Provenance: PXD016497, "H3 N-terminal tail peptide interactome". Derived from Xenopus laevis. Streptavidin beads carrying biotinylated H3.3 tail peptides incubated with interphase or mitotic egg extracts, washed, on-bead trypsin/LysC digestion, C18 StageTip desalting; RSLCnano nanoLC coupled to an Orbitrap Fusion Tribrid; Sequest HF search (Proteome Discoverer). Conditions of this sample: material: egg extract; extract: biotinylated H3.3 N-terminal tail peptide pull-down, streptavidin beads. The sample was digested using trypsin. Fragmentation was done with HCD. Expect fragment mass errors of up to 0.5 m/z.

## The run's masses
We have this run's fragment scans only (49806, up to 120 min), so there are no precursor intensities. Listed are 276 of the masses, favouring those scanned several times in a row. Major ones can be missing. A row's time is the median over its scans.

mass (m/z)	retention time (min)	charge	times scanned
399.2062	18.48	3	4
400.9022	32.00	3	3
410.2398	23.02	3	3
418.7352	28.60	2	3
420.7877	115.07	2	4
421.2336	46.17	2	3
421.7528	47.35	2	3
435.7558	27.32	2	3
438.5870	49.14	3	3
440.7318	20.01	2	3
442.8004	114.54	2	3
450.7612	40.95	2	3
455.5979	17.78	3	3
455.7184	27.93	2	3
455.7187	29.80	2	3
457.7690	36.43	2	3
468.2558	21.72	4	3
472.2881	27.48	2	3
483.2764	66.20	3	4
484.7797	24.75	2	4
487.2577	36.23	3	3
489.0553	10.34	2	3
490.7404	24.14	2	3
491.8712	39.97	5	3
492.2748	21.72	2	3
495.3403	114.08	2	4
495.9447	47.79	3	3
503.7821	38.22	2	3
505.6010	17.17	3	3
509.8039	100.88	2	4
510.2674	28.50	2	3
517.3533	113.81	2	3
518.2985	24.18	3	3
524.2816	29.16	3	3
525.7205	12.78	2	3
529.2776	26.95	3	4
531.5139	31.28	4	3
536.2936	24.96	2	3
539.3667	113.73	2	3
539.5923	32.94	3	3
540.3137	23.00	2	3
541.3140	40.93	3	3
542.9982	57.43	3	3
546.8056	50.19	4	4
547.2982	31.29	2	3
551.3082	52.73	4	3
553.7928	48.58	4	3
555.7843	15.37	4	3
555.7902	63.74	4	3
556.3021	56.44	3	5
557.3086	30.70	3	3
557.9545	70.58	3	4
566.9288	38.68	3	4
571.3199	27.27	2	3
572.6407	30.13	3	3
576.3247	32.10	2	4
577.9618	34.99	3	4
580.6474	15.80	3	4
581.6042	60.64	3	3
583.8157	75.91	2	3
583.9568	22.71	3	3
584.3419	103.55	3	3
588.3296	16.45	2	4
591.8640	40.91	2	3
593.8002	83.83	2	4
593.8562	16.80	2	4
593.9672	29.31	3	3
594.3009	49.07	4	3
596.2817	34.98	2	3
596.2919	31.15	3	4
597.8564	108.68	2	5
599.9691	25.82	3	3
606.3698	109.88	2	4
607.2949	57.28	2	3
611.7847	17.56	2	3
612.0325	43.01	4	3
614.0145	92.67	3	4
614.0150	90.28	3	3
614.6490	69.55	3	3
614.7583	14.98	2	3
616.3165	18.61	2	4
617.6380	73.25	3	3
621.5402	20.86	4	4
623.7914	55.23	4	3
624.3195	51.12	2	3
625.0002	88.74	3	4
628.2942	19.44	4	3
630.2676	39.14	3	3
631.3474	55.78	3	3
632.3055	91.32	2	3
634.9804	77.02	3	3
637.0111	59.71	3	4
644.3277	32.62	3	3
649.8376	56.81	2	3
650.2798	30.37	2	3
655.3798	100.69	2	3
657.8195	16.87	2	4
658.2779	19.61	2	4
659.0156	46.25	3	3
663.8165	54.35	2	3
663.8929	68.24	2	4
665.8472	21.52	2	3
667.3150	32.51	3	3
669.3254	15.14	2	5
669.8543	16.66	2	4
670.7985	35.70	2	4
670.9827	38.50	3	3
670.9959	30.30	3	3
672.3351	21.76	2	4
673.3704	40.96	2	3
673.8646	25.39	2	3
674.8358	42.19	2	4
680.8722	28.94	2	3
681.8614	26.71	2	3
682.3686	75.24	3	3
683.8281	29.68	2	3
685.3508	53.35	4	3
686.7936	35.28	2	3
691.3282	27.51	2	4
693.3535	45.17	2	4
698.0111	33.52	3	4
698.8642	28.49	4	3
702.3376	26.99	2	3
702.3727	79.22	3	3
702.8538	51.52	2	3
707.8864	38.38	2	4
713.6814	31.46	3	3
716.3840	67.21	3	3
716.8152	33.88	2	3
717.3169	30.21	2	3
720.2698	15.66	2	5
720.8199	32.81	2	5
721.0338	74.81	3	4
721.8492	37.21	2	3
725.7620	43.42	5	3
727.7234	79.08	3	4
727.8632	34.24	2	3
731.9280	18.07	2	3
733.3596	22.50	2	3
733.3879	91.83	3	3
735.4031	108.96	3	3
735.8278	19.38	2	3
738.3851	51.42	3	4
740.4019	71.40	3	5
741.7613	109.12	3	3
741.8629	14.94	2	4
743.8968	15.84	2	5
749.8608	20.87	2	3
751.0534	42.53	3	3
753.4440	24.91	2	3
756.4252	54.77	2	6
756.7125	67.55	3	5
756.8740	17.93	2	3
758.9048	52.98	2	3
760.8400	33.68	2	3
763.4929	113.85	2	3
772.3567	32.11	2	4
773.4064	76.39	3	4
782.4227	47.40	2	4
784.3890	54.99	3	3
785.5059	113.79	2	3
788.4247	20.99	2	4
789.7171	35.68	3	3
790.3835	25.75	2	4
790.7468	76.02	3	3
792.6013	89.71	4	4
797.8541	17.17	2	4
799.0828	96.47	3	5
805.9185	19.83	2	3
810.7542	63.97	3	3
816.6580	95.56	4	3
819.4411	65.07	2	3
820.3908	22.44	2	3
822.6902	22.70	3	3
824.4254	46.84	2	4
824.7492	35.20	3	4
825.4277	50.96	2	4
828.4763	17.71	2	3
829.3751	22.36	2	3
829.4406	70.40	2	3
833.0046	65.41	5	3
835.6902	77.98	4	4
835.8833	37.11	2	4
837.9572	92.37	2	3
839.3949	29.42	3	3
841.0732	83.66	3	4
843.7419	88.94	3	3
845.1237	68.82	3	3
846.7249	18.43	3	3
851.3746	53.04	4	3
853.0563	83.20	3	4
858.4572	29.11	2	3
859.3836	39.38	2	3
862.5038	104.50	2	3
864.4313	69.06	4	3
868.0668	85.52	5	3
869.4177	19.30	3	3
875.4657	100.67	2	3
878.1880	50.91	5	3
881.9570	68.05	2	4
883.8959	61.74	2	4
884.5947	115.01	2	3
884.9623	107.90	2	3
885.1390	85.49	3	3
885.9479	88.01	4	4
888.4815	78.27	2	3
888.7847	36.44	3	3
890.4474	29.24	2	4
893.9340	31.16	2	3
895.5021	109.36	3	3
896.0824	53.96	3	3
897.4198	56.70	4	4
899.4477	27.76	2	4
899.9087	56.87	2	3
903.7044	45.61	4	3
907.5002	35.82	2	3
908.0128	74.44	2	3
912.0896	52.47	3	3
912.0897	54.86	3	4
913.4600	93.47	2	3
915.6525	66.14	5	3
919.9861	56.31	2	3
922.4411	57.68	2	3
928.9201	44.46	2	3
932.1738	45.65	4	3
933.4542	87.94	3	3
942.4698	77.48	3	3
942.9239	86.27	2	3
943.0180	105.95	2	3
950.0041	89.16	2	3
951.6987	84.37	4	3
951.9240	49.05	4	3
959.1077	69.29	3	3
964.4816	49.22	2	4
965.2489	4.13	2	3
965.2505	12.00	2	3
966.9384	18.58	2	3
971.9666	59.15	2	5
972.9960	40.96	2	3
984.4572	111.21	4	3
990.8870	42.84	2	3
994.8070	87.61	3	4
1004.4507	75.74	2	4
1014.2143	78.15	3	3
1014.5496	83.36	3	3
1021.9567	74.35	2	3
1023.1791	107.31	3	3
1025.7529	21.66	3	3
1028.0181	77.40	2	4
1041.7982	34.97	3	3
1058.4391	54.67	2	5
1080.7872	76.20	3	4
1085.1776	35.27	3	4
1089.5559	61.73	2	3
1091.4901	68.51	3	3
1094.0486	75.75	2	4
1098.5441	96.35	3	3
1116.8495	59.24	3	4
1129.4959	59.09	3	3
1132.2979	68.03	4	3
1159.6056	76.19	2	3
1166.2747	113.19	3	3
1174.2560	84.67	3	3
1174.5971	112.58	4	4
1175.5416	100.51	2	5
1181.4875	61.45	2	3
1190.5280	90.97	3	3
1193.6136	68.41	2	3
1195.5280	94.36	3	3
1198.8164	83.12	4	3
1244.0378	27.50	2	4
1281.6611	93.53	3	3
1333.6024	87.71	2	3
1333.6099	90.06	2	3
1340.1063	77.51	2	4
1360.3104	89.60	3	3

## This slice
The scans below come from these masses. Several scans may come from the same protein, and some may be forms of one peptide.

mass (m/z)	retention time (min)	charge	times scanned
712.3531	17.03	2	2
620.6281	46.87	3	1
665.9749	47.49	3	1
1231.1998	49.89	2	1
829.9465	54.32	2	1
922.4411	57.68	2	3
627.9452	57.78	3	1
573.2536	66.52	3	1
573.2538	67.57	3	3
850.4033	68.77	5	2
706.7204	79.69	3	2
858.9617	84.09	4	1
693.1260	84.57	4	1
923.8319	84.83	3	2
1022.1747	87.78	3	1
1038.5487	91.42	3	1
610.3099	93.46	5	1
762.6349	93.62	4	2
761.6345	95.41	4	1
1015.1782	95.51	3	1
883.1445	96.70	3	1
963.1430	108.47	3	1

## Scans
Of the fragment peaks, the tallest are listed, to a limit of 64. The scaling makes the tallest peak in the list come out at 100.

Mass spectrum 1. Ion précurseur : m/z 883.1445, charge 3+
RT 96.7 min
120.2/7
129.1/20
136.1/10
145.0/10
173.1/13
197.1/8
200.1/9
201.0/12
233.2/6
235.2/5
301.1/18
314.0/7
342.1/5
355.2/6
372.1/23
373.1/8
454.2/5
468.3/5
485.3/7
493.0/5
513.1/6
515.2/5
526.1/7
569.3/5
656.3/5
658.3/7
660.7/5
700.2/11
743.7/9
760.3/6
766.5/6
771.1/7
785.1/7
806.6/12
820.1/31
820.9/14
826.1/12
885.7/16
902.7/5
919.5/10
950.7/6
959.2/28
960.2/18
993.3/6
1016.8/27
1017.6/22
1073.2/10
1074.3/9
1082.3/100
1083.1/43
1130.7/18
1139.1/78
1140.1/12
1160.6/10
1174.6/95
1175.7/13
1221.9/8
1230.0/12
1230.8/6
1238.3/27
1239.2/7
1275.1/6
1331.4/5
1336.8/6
Potential peptides:
1) TAQAIMDFNKERLPLLIFANWR (very strong)
Marked peaks:
120.2 → Imm-F
145.0 → a2
173.1 → b2
301.1 → b3
355.2 → b4-NH3
372.1 → b4
373.1 → b4 isotope
468.3 → b5-NH3
485.3 → b5
700.2 → y11²⁺
806.6 → y6
826.1 → y20³⁺
885.7 → y14²⁺
919.5 → y7
959.2 → y15²⁺
1016.8 → y16²⁺
1073.2 → y17-H2O²⁺
1082.3 → y17²⁺
1238.3 → y20²⁺

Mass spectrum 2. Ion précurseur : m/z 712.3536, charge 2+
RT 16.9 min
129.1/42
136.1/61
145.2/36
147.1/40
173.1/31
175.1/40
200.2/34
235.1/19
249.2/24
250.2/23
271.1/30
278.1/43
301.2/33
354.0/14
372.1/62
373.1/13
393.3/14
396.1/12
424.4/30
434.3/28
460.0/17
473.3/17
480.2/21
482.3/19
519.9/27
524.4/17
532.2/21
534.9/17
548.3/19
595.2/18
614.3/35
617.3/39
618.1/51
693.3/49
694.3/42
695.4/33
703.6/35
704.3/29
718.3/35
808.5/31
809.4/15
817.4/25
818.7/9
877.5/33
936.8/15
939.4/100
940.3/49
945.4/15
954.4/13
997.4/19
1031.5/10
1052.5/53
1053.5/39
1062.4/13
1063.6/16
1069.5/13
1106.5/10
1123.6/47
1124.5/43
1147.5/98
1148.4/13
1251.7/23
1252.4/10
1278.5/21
Relative to scan 1, this peptide measures about 1223.72 Da lighter. The peaks in common include that scan's b2, b3 and b4.
Potential peptides:
1) TAQAIMDFNKER (very strong)
Marked peaks:
145.2 → a2
173.1 → b2
175.1 → y1
301.2 → b3
372.1 → b4
373.1 → b4 isotope
693.3 → y5
703.6 → p-H2O²⁺
808.5 → y6
809.4 → y6 isotope
939.4 → y7
940.3 → y7 isotope
1052.5 → y8
1053.5 → y8 isotope
1106.5 → y9-NH3
1123.6 → y9
1251.7 → y10

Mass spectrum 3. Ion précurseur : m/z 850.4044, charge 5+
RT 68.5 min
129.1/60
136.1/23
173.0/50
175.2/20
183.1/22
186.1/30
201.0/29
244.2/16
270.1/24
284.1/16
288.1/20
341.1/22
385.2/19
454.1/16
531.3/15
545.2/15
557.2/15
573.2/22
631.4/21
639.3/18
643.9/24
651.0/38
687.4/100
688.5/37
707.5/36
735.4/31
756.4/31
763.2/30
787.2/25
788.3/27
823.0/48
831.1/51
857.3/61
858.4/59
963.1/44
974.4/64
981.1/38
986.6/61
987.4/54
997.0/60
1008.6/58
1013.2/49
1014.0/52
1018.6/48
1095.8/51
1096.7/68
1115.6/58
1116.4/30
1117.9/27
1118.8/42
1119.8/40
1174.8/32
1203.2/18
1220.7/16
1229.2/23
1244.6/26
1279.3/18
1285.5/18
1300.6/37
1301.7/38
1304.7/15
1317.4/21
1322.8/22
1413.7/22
Potential peptides:
1) ISSMNSAHC(diox)EHVEDEGESRYVLTDIIGKEEGIGVENLR (very weak)
2) ISSM(diox)NSAHCEHVEDEGESRYVLTDIIGKEEGIGVENLR (very weak)
Positional isomers that this scan does not fully resolve.
Marked peaks (first sequence):
136.1 → Imm-Y
173.0 → a2
175.2 → y1
183.1 → b2-H2O
201.0 → b2
270.1 → b3-H2O or y2-H2O
288.1 → y2 or b3
385.2 → y3-NH3
531.3 → y4
651.0 → y12²⁺
687.4 → y6
688.5 → y6 isotope
707.5 → y13²⁺
787.2 → b14²⁺
831.1 → y22³⁺
857.3 → y8
963.1 → b9
974.4 → y26³⁺
986.6 → y9
1095.8 → y29³⁺
1115.6 → y10
1116.4 → y10 isotope
1229.2 → b11
1244.6 → b22-H2O²⁺
1300.6 → y12
1301.7 → y12 isotope
1413.7 → y13

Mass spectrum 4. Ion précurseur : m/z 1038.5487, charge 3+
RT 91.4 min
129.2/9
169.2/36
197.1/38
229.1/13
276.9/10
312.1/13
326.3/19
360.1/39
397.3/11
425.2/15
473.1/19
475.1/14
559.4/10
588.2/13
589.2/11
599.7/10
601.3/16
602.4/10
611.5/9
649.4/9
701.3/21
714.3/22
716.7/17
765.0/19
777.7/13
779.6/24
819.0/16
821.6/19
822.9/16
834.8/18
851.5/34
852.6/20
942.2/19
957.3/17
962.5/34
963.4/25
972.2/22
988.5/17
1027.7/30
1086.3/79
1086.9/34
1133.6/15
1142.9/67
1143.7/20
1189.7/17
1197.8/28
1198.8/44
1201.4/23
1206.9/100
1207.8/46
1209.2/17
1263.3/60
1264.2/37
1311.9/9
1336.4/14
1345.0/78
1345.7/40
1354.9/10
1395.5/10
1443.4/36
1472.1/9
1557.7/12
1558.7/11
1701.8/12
Potential peptides:
1) IDPVYIQIVEQ(deam)LGSPELTEGERKELEK (very weak)
2) IDPVYIQ(deam)IVEQLGSPELTEGERKELEK (very weak)
3) IDPVYIQIVEQLGSPELTEGERKELEK as its M+1 isotope (very weak)
Marked peaks (first sequence):
229.1 → b2
326.3 → b3
397.3 → a4
425.2 → b4
559.4 → y9²⁺
588.2 → b5
701.3 → b6
779.6 → y13²⁺
822.9 → y14²⁺
851.5 → y15²⁺
962.5 → y25³⁺
988.5 → y8
1086.3 → y19²⁺
1142.9 → y20²⁺
1206.9 → y21²⁺
1263.3 → y22²⁺
1336.4 → y23-H2O²⁺
1345.0 → y23²⁺
1443.4 → y25²⁺
1557.7 → y13
1558.7 → y13 isotope
1701.8 → y15

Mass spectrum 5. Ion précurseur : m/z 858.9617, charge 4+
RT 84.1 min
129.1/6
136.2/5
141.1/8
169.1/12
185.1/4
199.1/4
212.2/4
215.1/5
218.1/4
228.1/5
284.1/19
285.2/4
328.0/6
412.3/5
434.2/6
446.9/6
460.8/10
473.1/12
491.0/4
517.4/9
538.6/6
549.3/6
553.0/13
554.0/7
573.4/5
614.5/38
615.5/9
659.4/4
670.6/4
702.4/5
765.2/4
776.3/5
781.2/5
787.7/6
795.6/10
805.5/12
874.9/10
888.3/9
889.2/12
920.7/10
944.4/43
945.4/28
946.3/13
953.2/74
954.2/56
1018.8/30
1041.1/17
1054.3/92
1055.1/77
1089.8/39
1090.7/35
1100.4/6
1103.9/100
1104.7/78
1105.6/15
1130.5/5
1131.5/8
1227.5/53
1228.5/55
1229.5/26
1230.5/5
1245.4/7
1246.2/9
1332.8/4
Potential peptides:
1) ARLGGIPVGVIAVETRSVEMAVPADPANLDSEAK (very strong)
Marked peaks:
129.1 → y1-H2O
218.1 → y2
228.1 → b2
434.2 → y4
460.8 → b10²⁺
473.1 → y9²⁺
517.4 → b11²⁺
549.3 → y5
553.0 → b12²⁺
614.5 → y12²⁺
776.3 → y7
795.6 → b16²⁺
888.3 → b18²⁺
920.7 → b10
944.4 → y9
945.4 → y9 isotope
953.2 → b19²⁺
1018.8 → b20²⁺
1054.3 → b21²⁺
1103.9 → b22²⁺
1130.5 → y11
1227.5 → y12
1245.4 → b25²⁺
1332.8 → b14

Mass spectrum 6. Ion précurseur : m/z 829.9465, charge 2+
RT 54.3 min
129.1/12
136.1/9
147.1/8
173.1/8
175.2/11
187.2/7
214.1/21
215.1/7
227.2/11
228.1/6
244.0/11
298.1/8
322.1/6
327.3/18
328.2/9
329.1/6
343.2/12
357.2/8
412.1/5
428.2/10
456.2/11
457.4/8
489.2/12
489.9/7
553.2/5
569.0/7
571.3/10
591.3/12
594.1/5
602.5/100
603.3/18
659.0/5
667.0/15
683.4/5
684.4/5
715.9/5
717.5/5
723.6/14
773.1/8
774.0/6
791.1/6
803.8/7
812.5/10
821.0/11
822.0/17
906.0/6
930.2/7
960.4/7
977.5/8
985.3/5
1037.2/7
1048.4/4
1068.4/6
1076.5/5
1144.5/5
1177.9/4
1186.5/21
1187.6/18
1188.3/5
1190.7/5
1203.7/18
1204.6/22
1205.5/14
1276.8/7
Potential peptides:
1) GGVLEPEGTVEIRFR (very strong)
Marked peaks:
175.2 → y1
214.1 → b3
322.1 → y2
327.3 → b4
428.2 → a5
456.2 → b5
489.2 → y8²⁺
553.2 → b6
591.3 → y4
602.5 → y10²⁺
667.0 → y11²⁺
723.6 → y12²⁺
773.1 → y13²⁺
812.5 → a9
821.0 → p-H2O²⁺
977.5 → y8
1068.4 → b11
1186.5 → y10-NH3
1187.6 → y10-NH3 isotope
1203.7 → y10

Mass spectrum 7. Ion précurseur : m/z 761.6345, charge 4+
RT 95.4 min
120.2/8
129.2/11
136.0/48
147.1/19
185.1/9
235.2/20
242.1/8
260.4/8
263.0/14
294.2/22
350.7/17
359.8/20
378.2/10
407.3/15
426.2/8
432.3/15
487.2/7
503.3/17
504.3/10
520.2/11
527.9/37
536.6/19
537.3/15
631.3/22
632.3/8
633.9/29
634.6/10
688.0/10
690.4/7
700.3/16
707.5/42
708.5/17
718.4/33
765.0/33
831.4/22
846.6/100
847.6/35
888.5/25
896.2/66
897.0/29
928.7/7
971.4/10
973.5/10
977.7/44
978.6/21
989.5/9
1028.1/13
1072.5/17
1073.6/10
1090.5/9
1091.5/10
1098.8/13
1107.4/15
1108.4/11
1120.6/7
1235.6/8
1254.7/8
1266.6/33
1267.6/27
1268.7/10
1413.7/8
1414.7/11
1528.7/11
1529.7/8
Potential peptides:
1) RFQAQSLGTTYVYDFPEMFRQALFK (very strong)
Marked peaks:
129.2 → a1 or y1-H2O
136.0 → Imm-Y
147.1 → y1
294.2 → y2
359.8 → b6²⁺
407.3 → y3
432.3 → b3
503.3 → b4
631.3 → b5
632.3 → b5 isotope
633.9 → y10²⁺
690.4 → a6
700.3 → b6-H2O
707.5 → y11²⁺
718.4 → b6
765.0 → y12²⁺
831.4 → b7
846.6 → y13²⁺
888.5 → b8
896.2 → y14²⁺
977.7 → y15²⁺
989.5 → b9
1028.1 → y16²⁺
1072.5 → b10-H2O
1090.5 → b10
1107.4 → y18²⁺
1235.6 → b11-H2O
1266.6 → y10
1267.6 → y10 isotope
1413.7 → y11
1528.7 → y12
1529.7 → y12 isotope

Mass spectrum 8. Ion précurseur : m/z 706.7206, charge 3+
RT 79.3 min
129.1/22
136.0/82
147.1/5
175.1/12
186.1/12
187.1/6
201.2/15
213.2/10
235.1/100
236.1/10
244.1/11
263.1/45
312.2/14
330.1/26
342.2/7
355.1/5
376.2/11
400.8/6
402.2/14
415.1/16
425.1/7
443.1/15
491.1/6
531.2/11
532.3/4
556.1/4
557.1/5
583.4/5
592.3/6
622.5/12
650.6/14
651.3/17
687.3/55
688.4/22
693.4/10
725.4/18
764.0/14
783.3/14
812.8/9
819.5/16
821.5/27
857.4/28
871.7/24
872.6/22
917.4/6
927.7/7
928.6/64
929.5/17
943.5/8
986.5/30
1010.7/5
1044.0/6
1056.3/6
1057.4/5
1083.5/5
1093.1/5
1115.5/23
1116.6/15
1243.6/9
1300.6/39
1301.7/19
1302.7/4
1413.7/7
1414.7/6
Potential peptides:
1) YVLTDIIGKEEGIGVENLR (very strong)
Marked peaks:
136.0 → Imm-Y
175.1 → y1
235.1 → a2
263.1 → b2
376.2 → b3
400.8 → y7²⁺
402.2 → y3
531.2 → y4
532.3 → y4 isotope
592.3 → b5
622.5 → y11²⁺ or b11-H2O²⁺
650.6 → y12²⁺ or b12-H2O²⁺
687.3 → y6
688.4 → y6 isotope
764.0 → y14²⁺
783.3 → y7-NH3
821.5 → y15²⁺
857.4 → y8
871.7 → y16²⁺
928.6 → y17²⁺
986.5 → y9
1115.5 → y10
1116.6 → y10 isotope
1243.6 → y11
1300.6 → y12
1301.7 → y12 isotope

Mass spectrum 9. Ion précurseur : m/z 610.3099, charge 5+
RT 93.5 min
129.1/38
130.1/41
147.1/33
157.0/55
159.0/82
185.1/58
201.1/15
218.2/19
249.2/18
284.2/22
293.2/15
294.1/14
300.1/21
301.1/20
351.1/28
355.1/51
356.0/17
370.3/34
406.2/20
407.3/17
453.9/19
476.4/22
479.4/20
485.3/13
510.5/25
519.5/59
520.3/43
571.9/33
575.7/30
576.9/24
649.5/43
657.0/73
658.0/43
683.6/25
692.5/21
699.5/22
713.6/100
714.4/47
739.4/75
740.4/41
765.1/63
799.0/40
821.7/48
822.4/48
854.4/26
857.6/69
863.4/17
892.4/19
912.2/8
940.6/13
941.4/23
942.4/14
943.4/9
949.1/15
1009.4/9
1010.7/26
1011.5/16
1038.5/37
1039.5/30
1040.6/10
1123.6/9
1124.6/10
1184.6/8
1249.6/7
Potential peptides:
1) IGLAEELRHMFQVAWNNPSDPYKGFK (very strong)
Marked peaks:
129.1 → y1-H2O
147.1 → y1
159.0 → Imm-W
284.2 → b3
351.1 → y3
355.1 → b4
356.0 → b4 isotope
370.3 → y6²⁺
479.4 → y4
510.5 → b9²⁺
575.7 → b10²⁺
649.5 → b11²⁺
713.6 → b12²⁺
739.4 → y6
740.4 → y6 isotope
854.4 → y7
941.4 → y8
942.4 → y8 isotope
1038.5 → y9
1039.5 → y9 isotope
1249.6 → y11-NH3

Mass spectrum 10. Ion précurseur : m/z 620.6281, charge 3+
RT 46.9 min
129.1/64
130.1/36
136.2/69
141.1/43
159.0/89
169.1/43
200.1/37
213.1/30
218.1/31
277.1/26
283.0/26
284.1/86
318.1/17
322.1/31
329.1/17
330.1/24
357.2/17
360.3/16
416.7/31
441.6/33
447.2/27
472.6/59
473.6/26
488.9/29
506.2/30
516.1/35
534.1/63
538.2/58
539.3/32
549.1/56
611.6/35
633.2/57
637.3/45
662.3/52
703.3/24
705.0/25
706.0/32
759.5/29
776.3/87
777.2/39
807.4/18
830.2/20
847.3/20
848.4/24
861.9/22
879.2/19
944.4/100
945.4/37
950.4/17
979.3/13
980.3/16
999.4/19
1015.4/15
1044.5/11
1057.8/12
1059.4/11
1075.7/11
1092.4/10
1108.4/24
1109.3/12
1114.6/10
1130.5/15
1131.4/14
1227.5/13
Against scan 5, this peptide measures about 1572.96 Da lighter. Recurring here: scan 5's y2, y5, y7, y9, y9²⁺, y11 and y12.
Potential peptides:
1) SVEM(ox)AVPADPANLDSEAK (very strong)
Marked peaks:
129.1 → y1-H2O
159.0 → a2
200.1 → y2-H2O
218.1 → y2
329.1 → y3-H2O
330.1 → y3-NH3
472.6 → y9²⁺
506.2 → a5
516.1 → b5-H2O
534.1 → b5
549.1 → y5
633.2 → b6
662.3 → y6
776.3 → y7
777.2 → y7 isotope
847.3 → y8
848.4 → b17-H2O²⁺
944.4 → y9
945.4 → y9 isotope
1059.4 → y10
1130.5 → y11
1227.5 → y12

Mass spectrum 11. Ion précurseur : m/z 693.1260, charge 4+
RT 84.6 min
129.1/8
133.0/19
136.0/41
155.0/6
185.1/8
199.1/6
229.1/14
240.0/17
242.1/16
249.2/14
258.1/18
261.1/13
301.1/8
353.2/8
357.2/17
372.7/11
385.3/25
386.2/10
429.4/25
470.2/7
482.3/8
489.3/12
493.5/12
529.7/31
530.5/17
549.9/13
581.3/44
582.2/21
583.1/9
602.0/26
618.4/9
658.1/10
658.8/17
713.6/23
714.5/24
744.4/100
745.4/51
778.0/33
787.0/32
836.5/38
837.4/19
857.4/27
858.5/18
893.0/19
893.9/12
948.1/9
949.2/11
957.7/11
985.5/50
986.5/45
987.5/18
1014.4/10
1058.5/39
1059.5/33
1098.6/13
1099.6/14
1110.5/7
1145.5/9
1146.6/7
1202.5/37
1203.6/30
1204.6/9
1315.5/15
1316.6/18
Potential peptides:
1) RIDPVYIQIVEQLGSPELTEGERK (very strong)
Marked peaks:
129.1 → a1 or y1-H2O
136.0 → Imm-Y
242.1 → a2 or b4²⁺
357.2 → a3
372.7 → b6²⁺
385.3 → b3
429.4 → b7²⁺
482.3 → b4
489.3 → y4
493.5 → b8²⁺
529.7 → y9²⁺
549.9 → b9²⁺
581.3 → b5
582.2 → b5 isotope
602.0 → y11²⁺
618.4 → y5
658.8 → y12²⁺
744.4 → b6
745.4 → b6 isotope
778.0 → y14-H2O²⁺
787.0 → y14²⁺
836.5 → y15²⁺
857.4 → b7
858.5 → b7 isotope
893.0 → y16²⁺
948.1 → y17-H2O²⁺
985.5 → b8
1058.5 → y9
1059.5 → y9 isotope
1098.6 → b9
1145.5 → y10
1146.6 → y10 isotope
1202.5 → y11
1203.6 → y11 isotope
1315.5 → y12

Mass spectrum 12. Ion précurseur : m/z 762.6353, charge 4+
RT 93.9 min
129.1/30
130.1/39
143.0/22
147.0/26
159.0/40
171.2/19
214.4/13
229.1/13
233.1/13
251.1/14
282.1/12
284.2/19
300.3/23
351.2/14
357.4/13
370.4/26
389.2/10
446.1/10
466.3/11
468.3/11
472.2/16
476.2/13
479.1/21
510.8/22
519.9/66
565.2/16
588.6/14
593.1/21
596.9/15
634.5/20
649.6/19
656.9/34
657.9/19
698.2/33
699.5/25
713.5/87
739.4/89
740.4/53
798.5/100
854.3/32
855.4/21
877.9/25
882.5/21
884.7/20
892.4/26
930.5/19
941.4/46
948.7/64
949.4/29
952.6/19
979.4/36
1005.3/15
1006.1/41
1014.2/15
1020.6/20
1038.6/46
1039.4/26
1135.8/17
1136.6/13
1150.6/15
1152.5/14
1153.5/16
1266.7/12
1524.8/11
The same neutral mass as scan 9, in a different charge state and at about the same time. Shared peaks include that scan's y1, y3, y4, y6, y6²⁺, y7, y8 and y9.
Potential peptides:
1) IGLAEELRHMFQVAWNNPSDPYKGFK (very strong)
Marked peaks:
129.1 → y1-H2O
143.0 → a2
147.0 → y1
159.0 → Imm-W
171.2 → b2
284.2 → b3
351.2 → y3
370.4 → y6²⁺
479.1 → y4
510.8 → b9²⁺ or y9-H2O²⁺
519.9 → y9²⁺
649.6 → b11²⁺
713.5 → b12²⁺
739.4 → y6
740.4 → y6 isotope
798.5 → b14²⁺
854.3 → y7
855.4 → y7 isotope
882.5 → b8 or b15-H2O²⁺
941.4 → y8
948.7 → b16²⁺
949.4 → y16²⁺
1005.3 → b17²⁺
1038.6 → y9
1039.4 → y9 isotope
1150.6 → b10
1152.5 → y10
1266.7 → y11
1524.8 → b13

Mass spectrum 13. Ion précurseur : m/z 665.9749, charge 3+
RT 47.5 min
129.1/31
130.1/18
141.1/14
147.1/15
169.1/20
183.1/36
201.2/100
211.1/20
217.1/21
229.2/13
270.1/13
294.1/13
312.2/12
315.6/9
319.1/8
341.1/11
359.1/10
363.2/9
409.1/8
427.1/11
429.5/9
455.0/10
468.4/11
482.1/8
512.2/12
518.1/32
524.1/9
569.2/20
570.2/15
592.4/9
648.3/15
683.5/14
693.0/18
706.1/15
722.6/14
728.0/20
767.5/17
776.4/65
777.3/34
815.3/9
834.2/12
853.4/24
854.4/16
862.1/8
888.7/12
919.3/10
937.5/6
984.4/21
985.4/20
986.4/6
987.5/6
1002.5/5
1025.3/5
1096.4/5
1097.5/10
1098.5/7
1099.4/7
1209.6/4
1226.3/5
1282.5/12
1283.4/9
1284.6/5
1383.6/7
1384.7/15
Potential peptides:
1) EVTDPATGQIMFHSYGDK (very strong)
Marked peaks:
129.1 → y1-H2O
147.1 → y1
201.2 → a2
211.1 → b2-H2O
229.2 → b2
319.1 → y3
427.1 → b4-H2O or y7²⁺
482.1 → y4
518.1 → y14³⁺
524.1 → b5-H2O
569.2 → y5
683.5 → y12-H2O²⁺
728.0 → y13²⁺
767.5 → y14-H2O²⁺
776.4 → y14²⁺
834.2 → y15²⁺
853.4 → y7
854.4 → y7 isotope
984.4 → y8
1097.5 → y9
1098.5 → y9 isotope
1282.5 → y11
1283.4 → y11 isotope
1383.6 → y12

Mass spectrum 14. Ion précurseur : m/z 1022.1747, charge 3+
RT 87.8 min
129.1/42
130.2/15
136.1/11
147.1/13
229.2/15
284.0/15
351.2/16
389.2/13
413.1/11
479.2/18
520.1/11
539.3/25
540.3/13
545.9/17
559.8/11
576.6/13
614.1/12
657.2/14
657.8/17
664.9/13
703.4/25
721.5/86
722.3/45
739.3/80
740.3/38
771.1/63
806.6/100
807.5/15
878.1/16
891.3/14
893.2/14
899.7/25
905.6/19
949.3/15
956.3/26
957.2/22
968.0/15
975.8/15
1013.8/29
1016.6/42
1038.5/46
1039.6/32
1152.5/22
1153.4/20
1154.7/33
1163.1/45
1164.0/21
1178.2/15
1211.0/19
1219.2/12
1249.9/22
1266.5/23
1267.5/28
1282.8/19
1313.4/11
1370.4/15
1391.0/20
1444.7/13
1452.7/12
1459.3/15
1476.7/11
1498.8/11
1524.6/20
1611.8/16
Potential peptides:
1) IGLAEELRHM(ox)FQVAWNNPSDPYKGFK as its M+1 isotope (strong)
Marked peaks:
129.1 → y1-H2O
136.1 → Imm-Y
147.1 → y1
284.0 → b3
351.2 → y3
479.2 → y4
657.2 → b11²⁺
721.5 → b12²⁺ or y6-H2O
739.3 → y6
740.3 → y6 isotope
771.1 → b13²⁺
806.6 → b14²⁺
899.7 → b15²⁺
949.3 → y16²⁺
956.3 → b16²⁺
1038.5 → y9
1039.6 → y9 isotope
1152.5 → y10
1153.4 → y10 isotope
1163.1 → b20²⁺
1266.5 → y11
1313.4 → b11
1391.0 → y23²⁺
1452.7 → y12
1459.3 → b25²⁺
1611.8 → b14

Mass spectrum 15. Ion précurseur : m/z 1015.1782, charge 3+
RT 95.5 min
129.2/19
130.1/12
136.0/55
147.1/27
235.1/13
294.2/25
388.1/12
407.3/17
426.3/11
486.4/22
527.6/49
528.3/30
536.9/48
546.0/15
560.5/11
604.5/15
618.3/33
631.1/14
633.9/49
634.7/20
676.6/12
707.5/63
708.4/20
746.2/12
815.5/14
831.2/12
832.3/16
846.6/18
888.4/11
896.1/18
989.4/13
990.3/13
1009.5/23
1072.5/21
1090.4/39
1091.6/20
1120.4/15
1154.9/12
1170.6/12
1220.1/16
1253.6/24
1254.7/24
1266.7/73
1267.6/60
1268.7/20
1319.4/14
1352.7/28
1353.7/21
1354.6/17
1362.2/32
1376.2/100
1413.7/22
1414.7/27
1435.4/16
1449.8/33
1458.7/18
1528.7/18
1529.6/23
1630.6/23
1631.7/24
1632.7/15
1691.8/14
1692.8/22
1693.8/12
The same neutral mass as scan 7, in a different charge state and at about the same time. The peaks in common include that scan's y3, y10, y10²⁺, y11, y11²⁺, y12, y13²⁺ and y14²⁺.
Potential peptides:
1) RFQAQSLGTTYVYDFPEMFRQALFK (very strong)
Marked peaks:
129.2 → a1 or y1-H2O
136.0 → Imm-Y
147.1 → y1
294.2 → y2
407.3 → y3
546.0 → b10²⁺
633.9 → y10²⁺
707.5 → y11²⁺
846.6 → y13²⁺
888.4 → b8
896.1 → y14²⁺
989.4 → b9
1009.5 → p-H2O³⁺
1072.5 → b10-H2O
1090.4 → b10
1091.6 → b10 isotope
1253.6 → b11
1254.7 → b11 isotope
1266.7 → y10
1267.6 → y10 isotope
1319.4 → b22²⁺
1352.7 → b12
1353.7 → b12 isotope
1413.7 → y11
1435.4 → y24-H2O²⁺
1528.7 → y12
1630.6 → b14
1631.7 → b14 isotope
1691.8 → y13

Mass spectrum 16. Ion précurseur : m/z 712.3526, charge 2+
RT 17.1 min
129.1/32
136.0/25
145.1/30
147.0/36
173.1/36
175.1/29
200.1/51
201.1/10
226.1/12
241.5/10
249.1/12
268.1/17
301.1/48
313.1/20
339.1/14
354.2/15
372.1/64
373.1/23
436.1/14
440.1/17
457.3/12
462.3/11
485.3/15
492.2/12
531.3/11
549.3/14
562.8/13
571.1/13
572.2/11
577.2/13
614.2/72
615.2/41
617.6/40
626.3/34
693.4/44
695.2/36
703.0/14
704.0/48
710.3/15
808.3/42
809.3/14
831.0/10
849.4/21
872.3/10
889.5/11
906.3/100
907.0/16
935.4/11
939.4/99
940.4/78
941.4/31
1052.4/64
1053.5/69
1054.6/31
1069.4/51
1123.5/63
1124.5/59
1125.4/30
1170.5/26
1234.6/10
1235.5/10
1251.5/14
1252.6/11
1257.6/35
Same precursor as scan 2 and at about the same time. The peaks in common include that scan's b4, y1, y5, y6, y7, y8, y9 and y10.
Potential peptides:
1) TAQAIMDFNKER (very strong)
Marked peaks:
145.1 → a2
173.1 → b2
175.1 → y1
301.1 → b3
354.2 → b4-H2O
372.1 → b4
373.1 → b4 isotope
457.3 → a5
485.3 → b5
562.8 → y9²⁺
626.3 → y10²⁺
693.4 → y5
808.3 → y6
809.3 → y6 isotope
939.4 → y7
1052.4 → y8
1123.5 → y9
1234.6 → y10-NH3
1251.5 → y10
1252.6 → y10 isotope

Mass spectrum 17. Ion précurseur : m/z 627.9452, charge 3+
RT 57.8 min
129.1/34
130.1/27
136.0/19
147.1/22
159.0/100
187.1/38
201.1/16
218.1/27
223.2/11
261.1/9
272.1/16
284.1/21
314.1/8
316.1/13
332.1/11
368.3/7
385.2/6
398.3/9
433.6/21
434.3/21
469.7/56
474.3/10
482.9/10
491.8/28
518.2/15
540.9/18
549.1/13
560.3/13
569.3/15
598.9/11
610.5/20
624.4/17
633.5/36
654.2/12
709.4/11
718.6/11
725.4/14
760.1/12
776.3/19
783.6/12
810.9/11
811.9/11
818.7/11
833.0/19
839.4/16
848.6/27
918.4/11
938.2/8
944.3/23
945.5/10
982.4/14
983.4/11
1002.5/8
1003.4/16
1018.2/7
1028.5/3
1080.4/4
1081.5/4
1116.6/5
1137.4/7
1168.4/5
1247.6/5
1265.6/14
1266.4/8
Relative to scan 10, this peptide measures about 21.95 Da heavier. Recurring here: that scan's y2, y7 and y9.
Potential peptides:
1) SVEMAVPADPANLDSEAK with a calcium ion in place of two protons (+37.947 Da) (unlocalised) (strong)
Marked peaks:
129.1 → y1-H2O
147.1 → y1
159.0 → a2
187.1 → b2
201.1 → y2-NH3
218.1 → y2
316.1 → b3
434.3 → y4
469.7 → b9²⁺
518.2 → b5
549.1 → y5 or y10²⁺
624.4 → y12-H2O²⁺
633.5 → y12²⁺
709.4 → y14-H2O²⁺
718.6 → y14²⁺
776.3 → y7
833.0 → b16²⁺
839.4 → y16-H2O²⁺
848.6 → y16²⁺
938.2 → b9
944.3 → y9
945.5 → y9 isotope
1080.4 → y10-NH3
1168.4 → y11
1247.6 → y12-H2O
1265.6 → y12
1266.4 → y12 isotope

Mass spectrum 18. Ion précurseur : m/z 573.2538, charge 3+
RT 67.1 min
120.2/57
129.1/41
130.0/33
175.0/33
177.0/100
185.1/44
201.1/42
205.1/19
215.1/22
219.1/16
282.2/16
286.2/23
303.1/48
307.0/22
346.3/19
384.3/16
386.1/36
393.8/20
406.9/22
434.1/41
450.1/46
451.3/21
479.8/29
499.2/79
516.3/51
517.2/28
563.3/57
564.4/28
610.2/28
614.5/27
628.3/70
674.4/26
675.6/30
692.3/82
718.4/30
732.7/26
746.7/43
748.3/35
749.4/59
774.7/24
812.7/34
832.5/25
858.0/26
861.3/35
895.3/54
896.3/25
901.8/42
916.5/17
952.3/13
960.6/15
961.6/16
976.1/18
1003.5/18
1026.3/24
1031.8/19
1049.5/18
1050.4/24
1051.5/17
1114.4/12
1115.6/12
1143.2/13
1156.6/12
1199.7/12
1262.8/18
Potential peptides:
1) GFFDHGSFMEIM(ox)QR (very strong)
Marked peaks:
120.2 → Imm-F
175.0 → y1
177.0 → a2
205.1 → b2
282.2 → y4²⁺
286.2 → y2-NH3
303.1 → y2
450.1 → y3
563.3 → y4
564.4 → y4 isotope
692.3 → y5
748.3 → b7
895.3 → b8
896.3 → b8 isotope
1026.3 → b9
1114.4 → y9

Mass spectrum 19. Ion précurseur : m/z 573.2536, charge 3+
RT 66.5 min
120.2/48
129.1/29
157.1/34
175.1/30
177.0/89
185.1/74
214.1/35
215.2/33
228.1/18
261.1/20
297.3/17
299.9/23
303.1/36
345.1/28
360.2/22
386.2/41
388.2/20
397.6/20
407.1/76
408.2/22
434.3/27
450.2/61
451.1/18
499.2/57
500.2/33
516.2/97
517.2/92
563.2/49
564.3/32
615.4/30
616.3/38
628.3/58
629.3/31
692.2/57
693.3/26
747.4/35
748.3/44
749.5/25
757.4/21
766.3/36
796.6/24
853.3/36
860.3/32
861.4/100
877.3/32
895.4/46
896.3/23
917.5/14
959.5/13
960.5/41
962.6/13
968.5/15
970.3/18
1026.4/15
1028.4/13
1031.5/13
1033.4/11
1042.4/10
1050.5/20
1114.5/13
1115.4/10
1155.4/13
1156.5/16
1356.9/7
The same precursor as scan 18. Shared peaks include that scan's b8, b9, y1, y2, y3, y4, y5 and y9.
Potential peptides:
1) GFFDHGSFMEIM(ox)QR (very strong)
Marked peaks:
120.2 → Imm-F
157.1 → y1-H2O
175.1 → y1
177.0 → a2
303.1 → y2
450.2 → y3
451.1 → y3 isotope
563.2 → y4
692.2 → y5
693.3 → y5 isotope
748.3 → b7
749.5 → b7 isotope
757.4 → y12²⁺
895.4 → b8
896.3 → b8 isotope
970.3 → y7
1026.4 → b9
1114.5 → y9
1115.4 → y9 isotope
1155.4 → b10

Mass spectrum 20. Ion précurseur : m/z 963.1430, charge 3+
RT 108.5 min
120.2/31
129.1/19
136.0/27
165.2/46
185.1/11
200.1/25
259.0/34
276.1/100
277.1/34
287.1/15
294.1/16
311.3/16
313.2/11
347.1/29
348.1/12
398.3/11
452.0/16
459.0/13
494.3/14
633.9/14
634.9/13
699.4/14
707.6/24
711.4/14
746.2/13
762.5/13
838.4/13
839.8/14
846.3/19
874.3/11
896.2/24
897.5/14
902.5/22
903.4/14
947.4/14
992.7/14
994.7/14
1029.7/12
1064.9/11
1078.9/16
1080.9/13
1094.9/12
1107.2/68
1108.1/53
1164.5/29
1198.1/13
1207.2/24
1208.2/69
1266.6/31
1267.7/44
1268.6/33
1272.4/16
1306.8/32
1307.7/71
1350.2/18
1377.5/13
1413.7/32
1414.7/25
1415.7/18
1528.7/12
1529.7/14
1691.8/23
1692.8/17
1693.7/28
Relative to scan 7, the neutral mass is about 156.10 Da lighter. Shared peaks include that scan's y10, y10²⁺, y11, y11²⁺, y12, y13²⁺, y14²⁺ and y18²⁺. Moved by the same mass: that scan's b3 to 276.1 (b2 here), b4 to 347.1 (b3 here).
Potential peptides:
1) FQAQSLGTTYVYDFPEMFRQALFK (very strong)
Marked peaks:
120.2 → Imm-F
129.1 → y1-H2O
136.0 → Imm-Y
259.0 → b2-NH3
276.1 → b2
294.1 → y2
347.1 → b3
633.9 → y10²⁺
707.6 → y11²⁺
762.5 → y6
846.3 → y13²⁺
896.2 → y14²⁺
1078.9 → y17²⁺
1107.2 → y18²⁺
1198.1 → y20-H2O²⁺
1207.2 → y20²⁺
1266.6 → y10
1306.8 → y22²⁺
1413.7 → y11
1414.7 → y11 isotope
1528.7 → y12
1529.7 → y12 isotope
1691.8 → y13
1692.8 → y13 isotope

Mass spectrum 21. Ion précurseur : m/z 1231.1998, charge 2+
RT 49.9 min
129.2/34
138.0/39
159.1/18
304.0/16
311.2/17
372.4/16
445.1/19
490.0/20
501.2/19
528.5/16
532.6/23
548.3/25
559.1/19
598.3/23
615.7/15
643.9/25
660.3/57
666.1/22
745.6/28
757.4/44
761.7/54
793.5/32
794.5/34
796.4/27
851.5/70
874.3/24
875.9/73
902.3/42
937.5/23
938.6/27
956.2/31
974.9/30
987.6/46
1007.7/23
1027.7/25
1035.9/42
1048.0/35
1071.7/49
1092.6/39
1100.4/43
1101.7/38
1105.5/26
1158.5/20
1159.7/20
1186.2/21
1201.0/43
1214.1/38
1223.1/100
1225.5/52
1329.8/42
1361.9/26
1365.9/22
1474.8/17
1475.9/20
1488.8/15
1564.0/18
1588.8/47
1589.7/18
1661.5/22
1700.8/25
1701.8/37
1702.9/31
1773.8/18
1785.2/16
Potential peptides:
1) LGQRVIQVENSHIILTGASALNK (strong)
Marked peaks:
129.2 → y1-H2O
445.1 → y4
660.3 → y7
794.5 → b14²⁺
874.3 → y9
987.6 → y10
1100.4 → y11
1223.1 → p-NH3²⁺
1361.9 → b12
1474.8 → b13
1475.9 → b13 isotope
1700.8 → b15

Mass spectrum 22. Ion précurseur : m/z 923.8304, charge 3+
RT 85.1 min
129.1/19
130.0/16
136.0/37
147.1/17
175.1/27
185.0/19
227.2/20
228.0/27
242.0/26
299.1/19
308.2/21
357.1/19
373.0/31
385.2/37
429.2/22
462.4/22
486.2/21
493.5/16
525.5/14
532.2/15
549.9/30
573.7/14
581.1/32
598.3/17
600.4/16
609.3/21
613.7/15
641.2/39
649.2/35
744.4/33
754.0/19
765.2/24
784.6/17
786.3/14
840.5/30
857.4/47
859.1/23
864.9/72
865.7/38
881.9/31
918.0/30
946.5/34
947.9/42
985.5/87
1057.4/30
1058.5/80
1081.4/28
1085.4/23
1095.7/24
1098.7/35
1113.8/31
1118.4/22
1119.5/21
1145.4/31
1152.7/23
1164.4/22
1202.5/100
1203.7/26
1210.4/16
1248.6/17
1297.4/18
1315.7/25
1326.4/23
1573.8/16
Same neutral mass as scan 11, at another charge and at about the same time. Shared peaks include scan 11's b8, b8²⁺, b9, b9²⁺, y9, y10, y11 and y12.
Potential peptides:
1) RIDPVYIQIVEQLGSPELTEGERK (very strong)
Marked peaks:
129.1 → a1 or y1-H2O
136.0 → Imm-Y
147.1 → y1
357.1 → a3
373.0 → b6²⁺
385.2 → b3
429.2 → b7²⁺
493.5 → b8²⁺
549.9 → b9²⁺
581.1 → b5
744.4 → b6
784.6 → b13²⁺
857.4 → b7
918.0 → p-H2O³⁺
985.5 → b8
1058.5 → y9
1098.7 → b9
1145.4 → y10
1202.5 → y11
1203.7 → y11 isotope
1315.7 → y12

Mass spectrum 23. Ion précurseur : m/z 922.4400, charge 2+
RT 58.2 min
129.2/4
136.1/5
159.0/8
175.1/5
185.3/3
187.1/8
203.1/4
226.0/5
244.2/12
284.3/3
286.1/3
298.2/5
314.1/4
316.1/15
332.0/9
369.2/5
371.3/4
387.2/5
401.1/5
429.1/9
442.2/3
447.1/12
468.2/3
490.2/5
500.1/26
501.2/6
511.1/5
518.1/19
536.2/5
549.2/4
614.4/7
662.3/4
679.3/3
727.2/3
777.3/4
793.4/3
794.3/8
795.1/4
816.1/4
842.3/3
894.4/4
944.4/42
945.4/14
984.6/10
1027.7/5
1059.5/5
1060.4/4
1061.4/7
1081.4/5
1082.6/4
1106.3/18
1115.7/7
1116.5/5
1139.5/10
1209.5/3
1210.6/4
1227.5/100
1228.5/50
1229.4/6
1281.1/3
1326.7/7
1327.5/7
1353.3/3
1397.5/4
Against scan 10, the neutral mass is about 16.00 Da lighter. The peaks in common include scan 10's y5, y6, y9, y10 and y12. Shifted by that mass: that scan's b5 to 518.1.
Potential peptides:
1) SVEMAVPADPANLDSEAK (very strong)
Marked peaks:
159.0 → a2
187.1 → b2
298.2 → b3-H2O
316.1 → b3
429.1 → b4-H2O
447.1 → b4
490.2 → a5
500.1 → b5-H2O
501.2 → b5-H2O isotope
518.1 → b5
549.2 → y5
614.4 → y12²⁺
662.3 → y6
944.4 → y9
945.4 → y9 isotope
1059.5 → y10
1209.5 → y12-H2O
1210.6 → y12-NH3
1227.5 → y12
1228.5 → y12 isotope
1326.7 → y13
1327.5 → y13 isotope

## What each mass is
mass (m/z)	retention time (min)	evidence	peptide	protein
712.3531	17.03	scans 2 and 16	TAQAIMDFNKER	acetyl-CoA carboxylase (A0A1L8HZX3)
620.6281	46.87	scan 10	SVEM(ox)AVPADPANLDSEAK	acetyl-CoA carboxylase (A0A1L8HZX3)
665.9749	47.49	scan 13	EVTDPATGQIMFHSYGDK	acetyl-CoA carboxylase (A0A1L8HZX3)
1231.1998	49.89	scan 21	LGQRVIQVENSHIILTGASALNK	acetyl-CoA carboxylase (A0A1L8HZX3)
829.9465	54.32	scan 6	GGVLEPEGTVEIRFR	acetyl-CoA carboxylase (A0A1L8HZX3)
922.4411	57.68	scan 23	SVEMAVPADPANLDSEAK	acetyl-CoA carboxylase (A0A1L8HZX3)
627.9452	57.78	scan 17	SVEMAVPADPANLDSEAK plus a calcium ion in place of two protons (+37.947 Da), site not determined	acetyl-CoA carboxylase (A0A1L8HZX3)
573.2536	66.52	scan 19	GFFDHGSFMEIM(ox)QR	acetyl-CoA carboxylase (A0A1L8HZX3)
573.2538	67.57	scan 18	GFFDHGSFMEIM(ox)QR	acetyl-CoA carboxylase (A0A1L8HZX3)
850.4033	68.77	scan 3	ISSMNSAHC(diox)EHVEDEGESRYVLTDIIGKEEGIGVENLR (only a guess)	acetyl-CoA carboxylase (A0A1L8HZX3), if the peptide is right
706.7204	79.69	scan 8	YVLTDIIGKEEGIGVENLR	acetyl-CoA carboxylase (A0A1L8HZX3)
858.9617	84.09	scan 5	ARLGGIPVGVIAVETRSVEMAVPADPANLDSEAK	acetyl-CoA carboxylase (A0A1L8HZX3)
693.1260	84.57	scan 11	RIDPVYIQIVEQLGSPELTEGERK	acetyl-CoA carboxylase (A0A1L8HZX3)
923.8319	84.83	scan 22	RIDPVYIQIVEQLGSPELTEGERK	acetyl-CoA carboxylase (A0A1L8HZX3)
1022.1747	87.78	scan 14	IGLAEELRHM(ox)FQVAWNNPSDPYKGFK as its M+1 isotope	acetyl-CoA carboxylase (A0A1L8HZX3)
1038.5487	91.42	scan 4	IDPVYIQIVEQ(deam)LGSPELTEGERKELEK (only a guess)	acetyl-CoA carboxylase (A0A1L8HZX3), if the peptide is right
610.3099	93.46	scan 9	IGLAEELRHMFQVAWNNPSDPYKGFK	acetyl-CoA carboxylase (A0A1L8HZX3)
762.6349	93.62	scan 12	IGLAEELRHMFQVAWNNPSDPYKGFK	acetyl-CoA carboxylase (A0A1L8HZX3)
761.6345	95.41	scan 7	RFQAQSLGTTYVYDFPEMFRQALFK	acetyl-CoA carboxylase (A0A1L8HZX3)
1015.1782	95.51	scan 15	RFQAQSLGTTYVYDFPEMFRQALFK	acetyl-CoA carboxylase (A0A1L8HZX3)
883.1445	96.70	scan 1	TAQAIMDFNKERLPLLIFANWR	acetyl-CoA carboxylase (A0A1L8HZX3)
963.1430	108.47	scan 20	FQAQSLGTTYVYDFPEMFRQALFK	acetyl-CoA carboxylase (A0A1L8HZX3)

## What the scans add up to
- Scans 1, 2, 5, 6, 7, 8, 9, 10, 11, 12, 13, 14, 15, 16, 17, 18, 19, 20, 21, 22 and 23: 13 peptides of acetyl-CoA carboxylase (LOC108715603, A0A1L8HZX3). These scans cover residues 1634-1651, 1674-1698, 1803-1828, 1859-1877, 1913-1935, 2032-2045, 2055-2088, 2105-2126, 2194-2208 and 2218-2241 of its 2426 residues. Scans 3 and 4 may belong here too.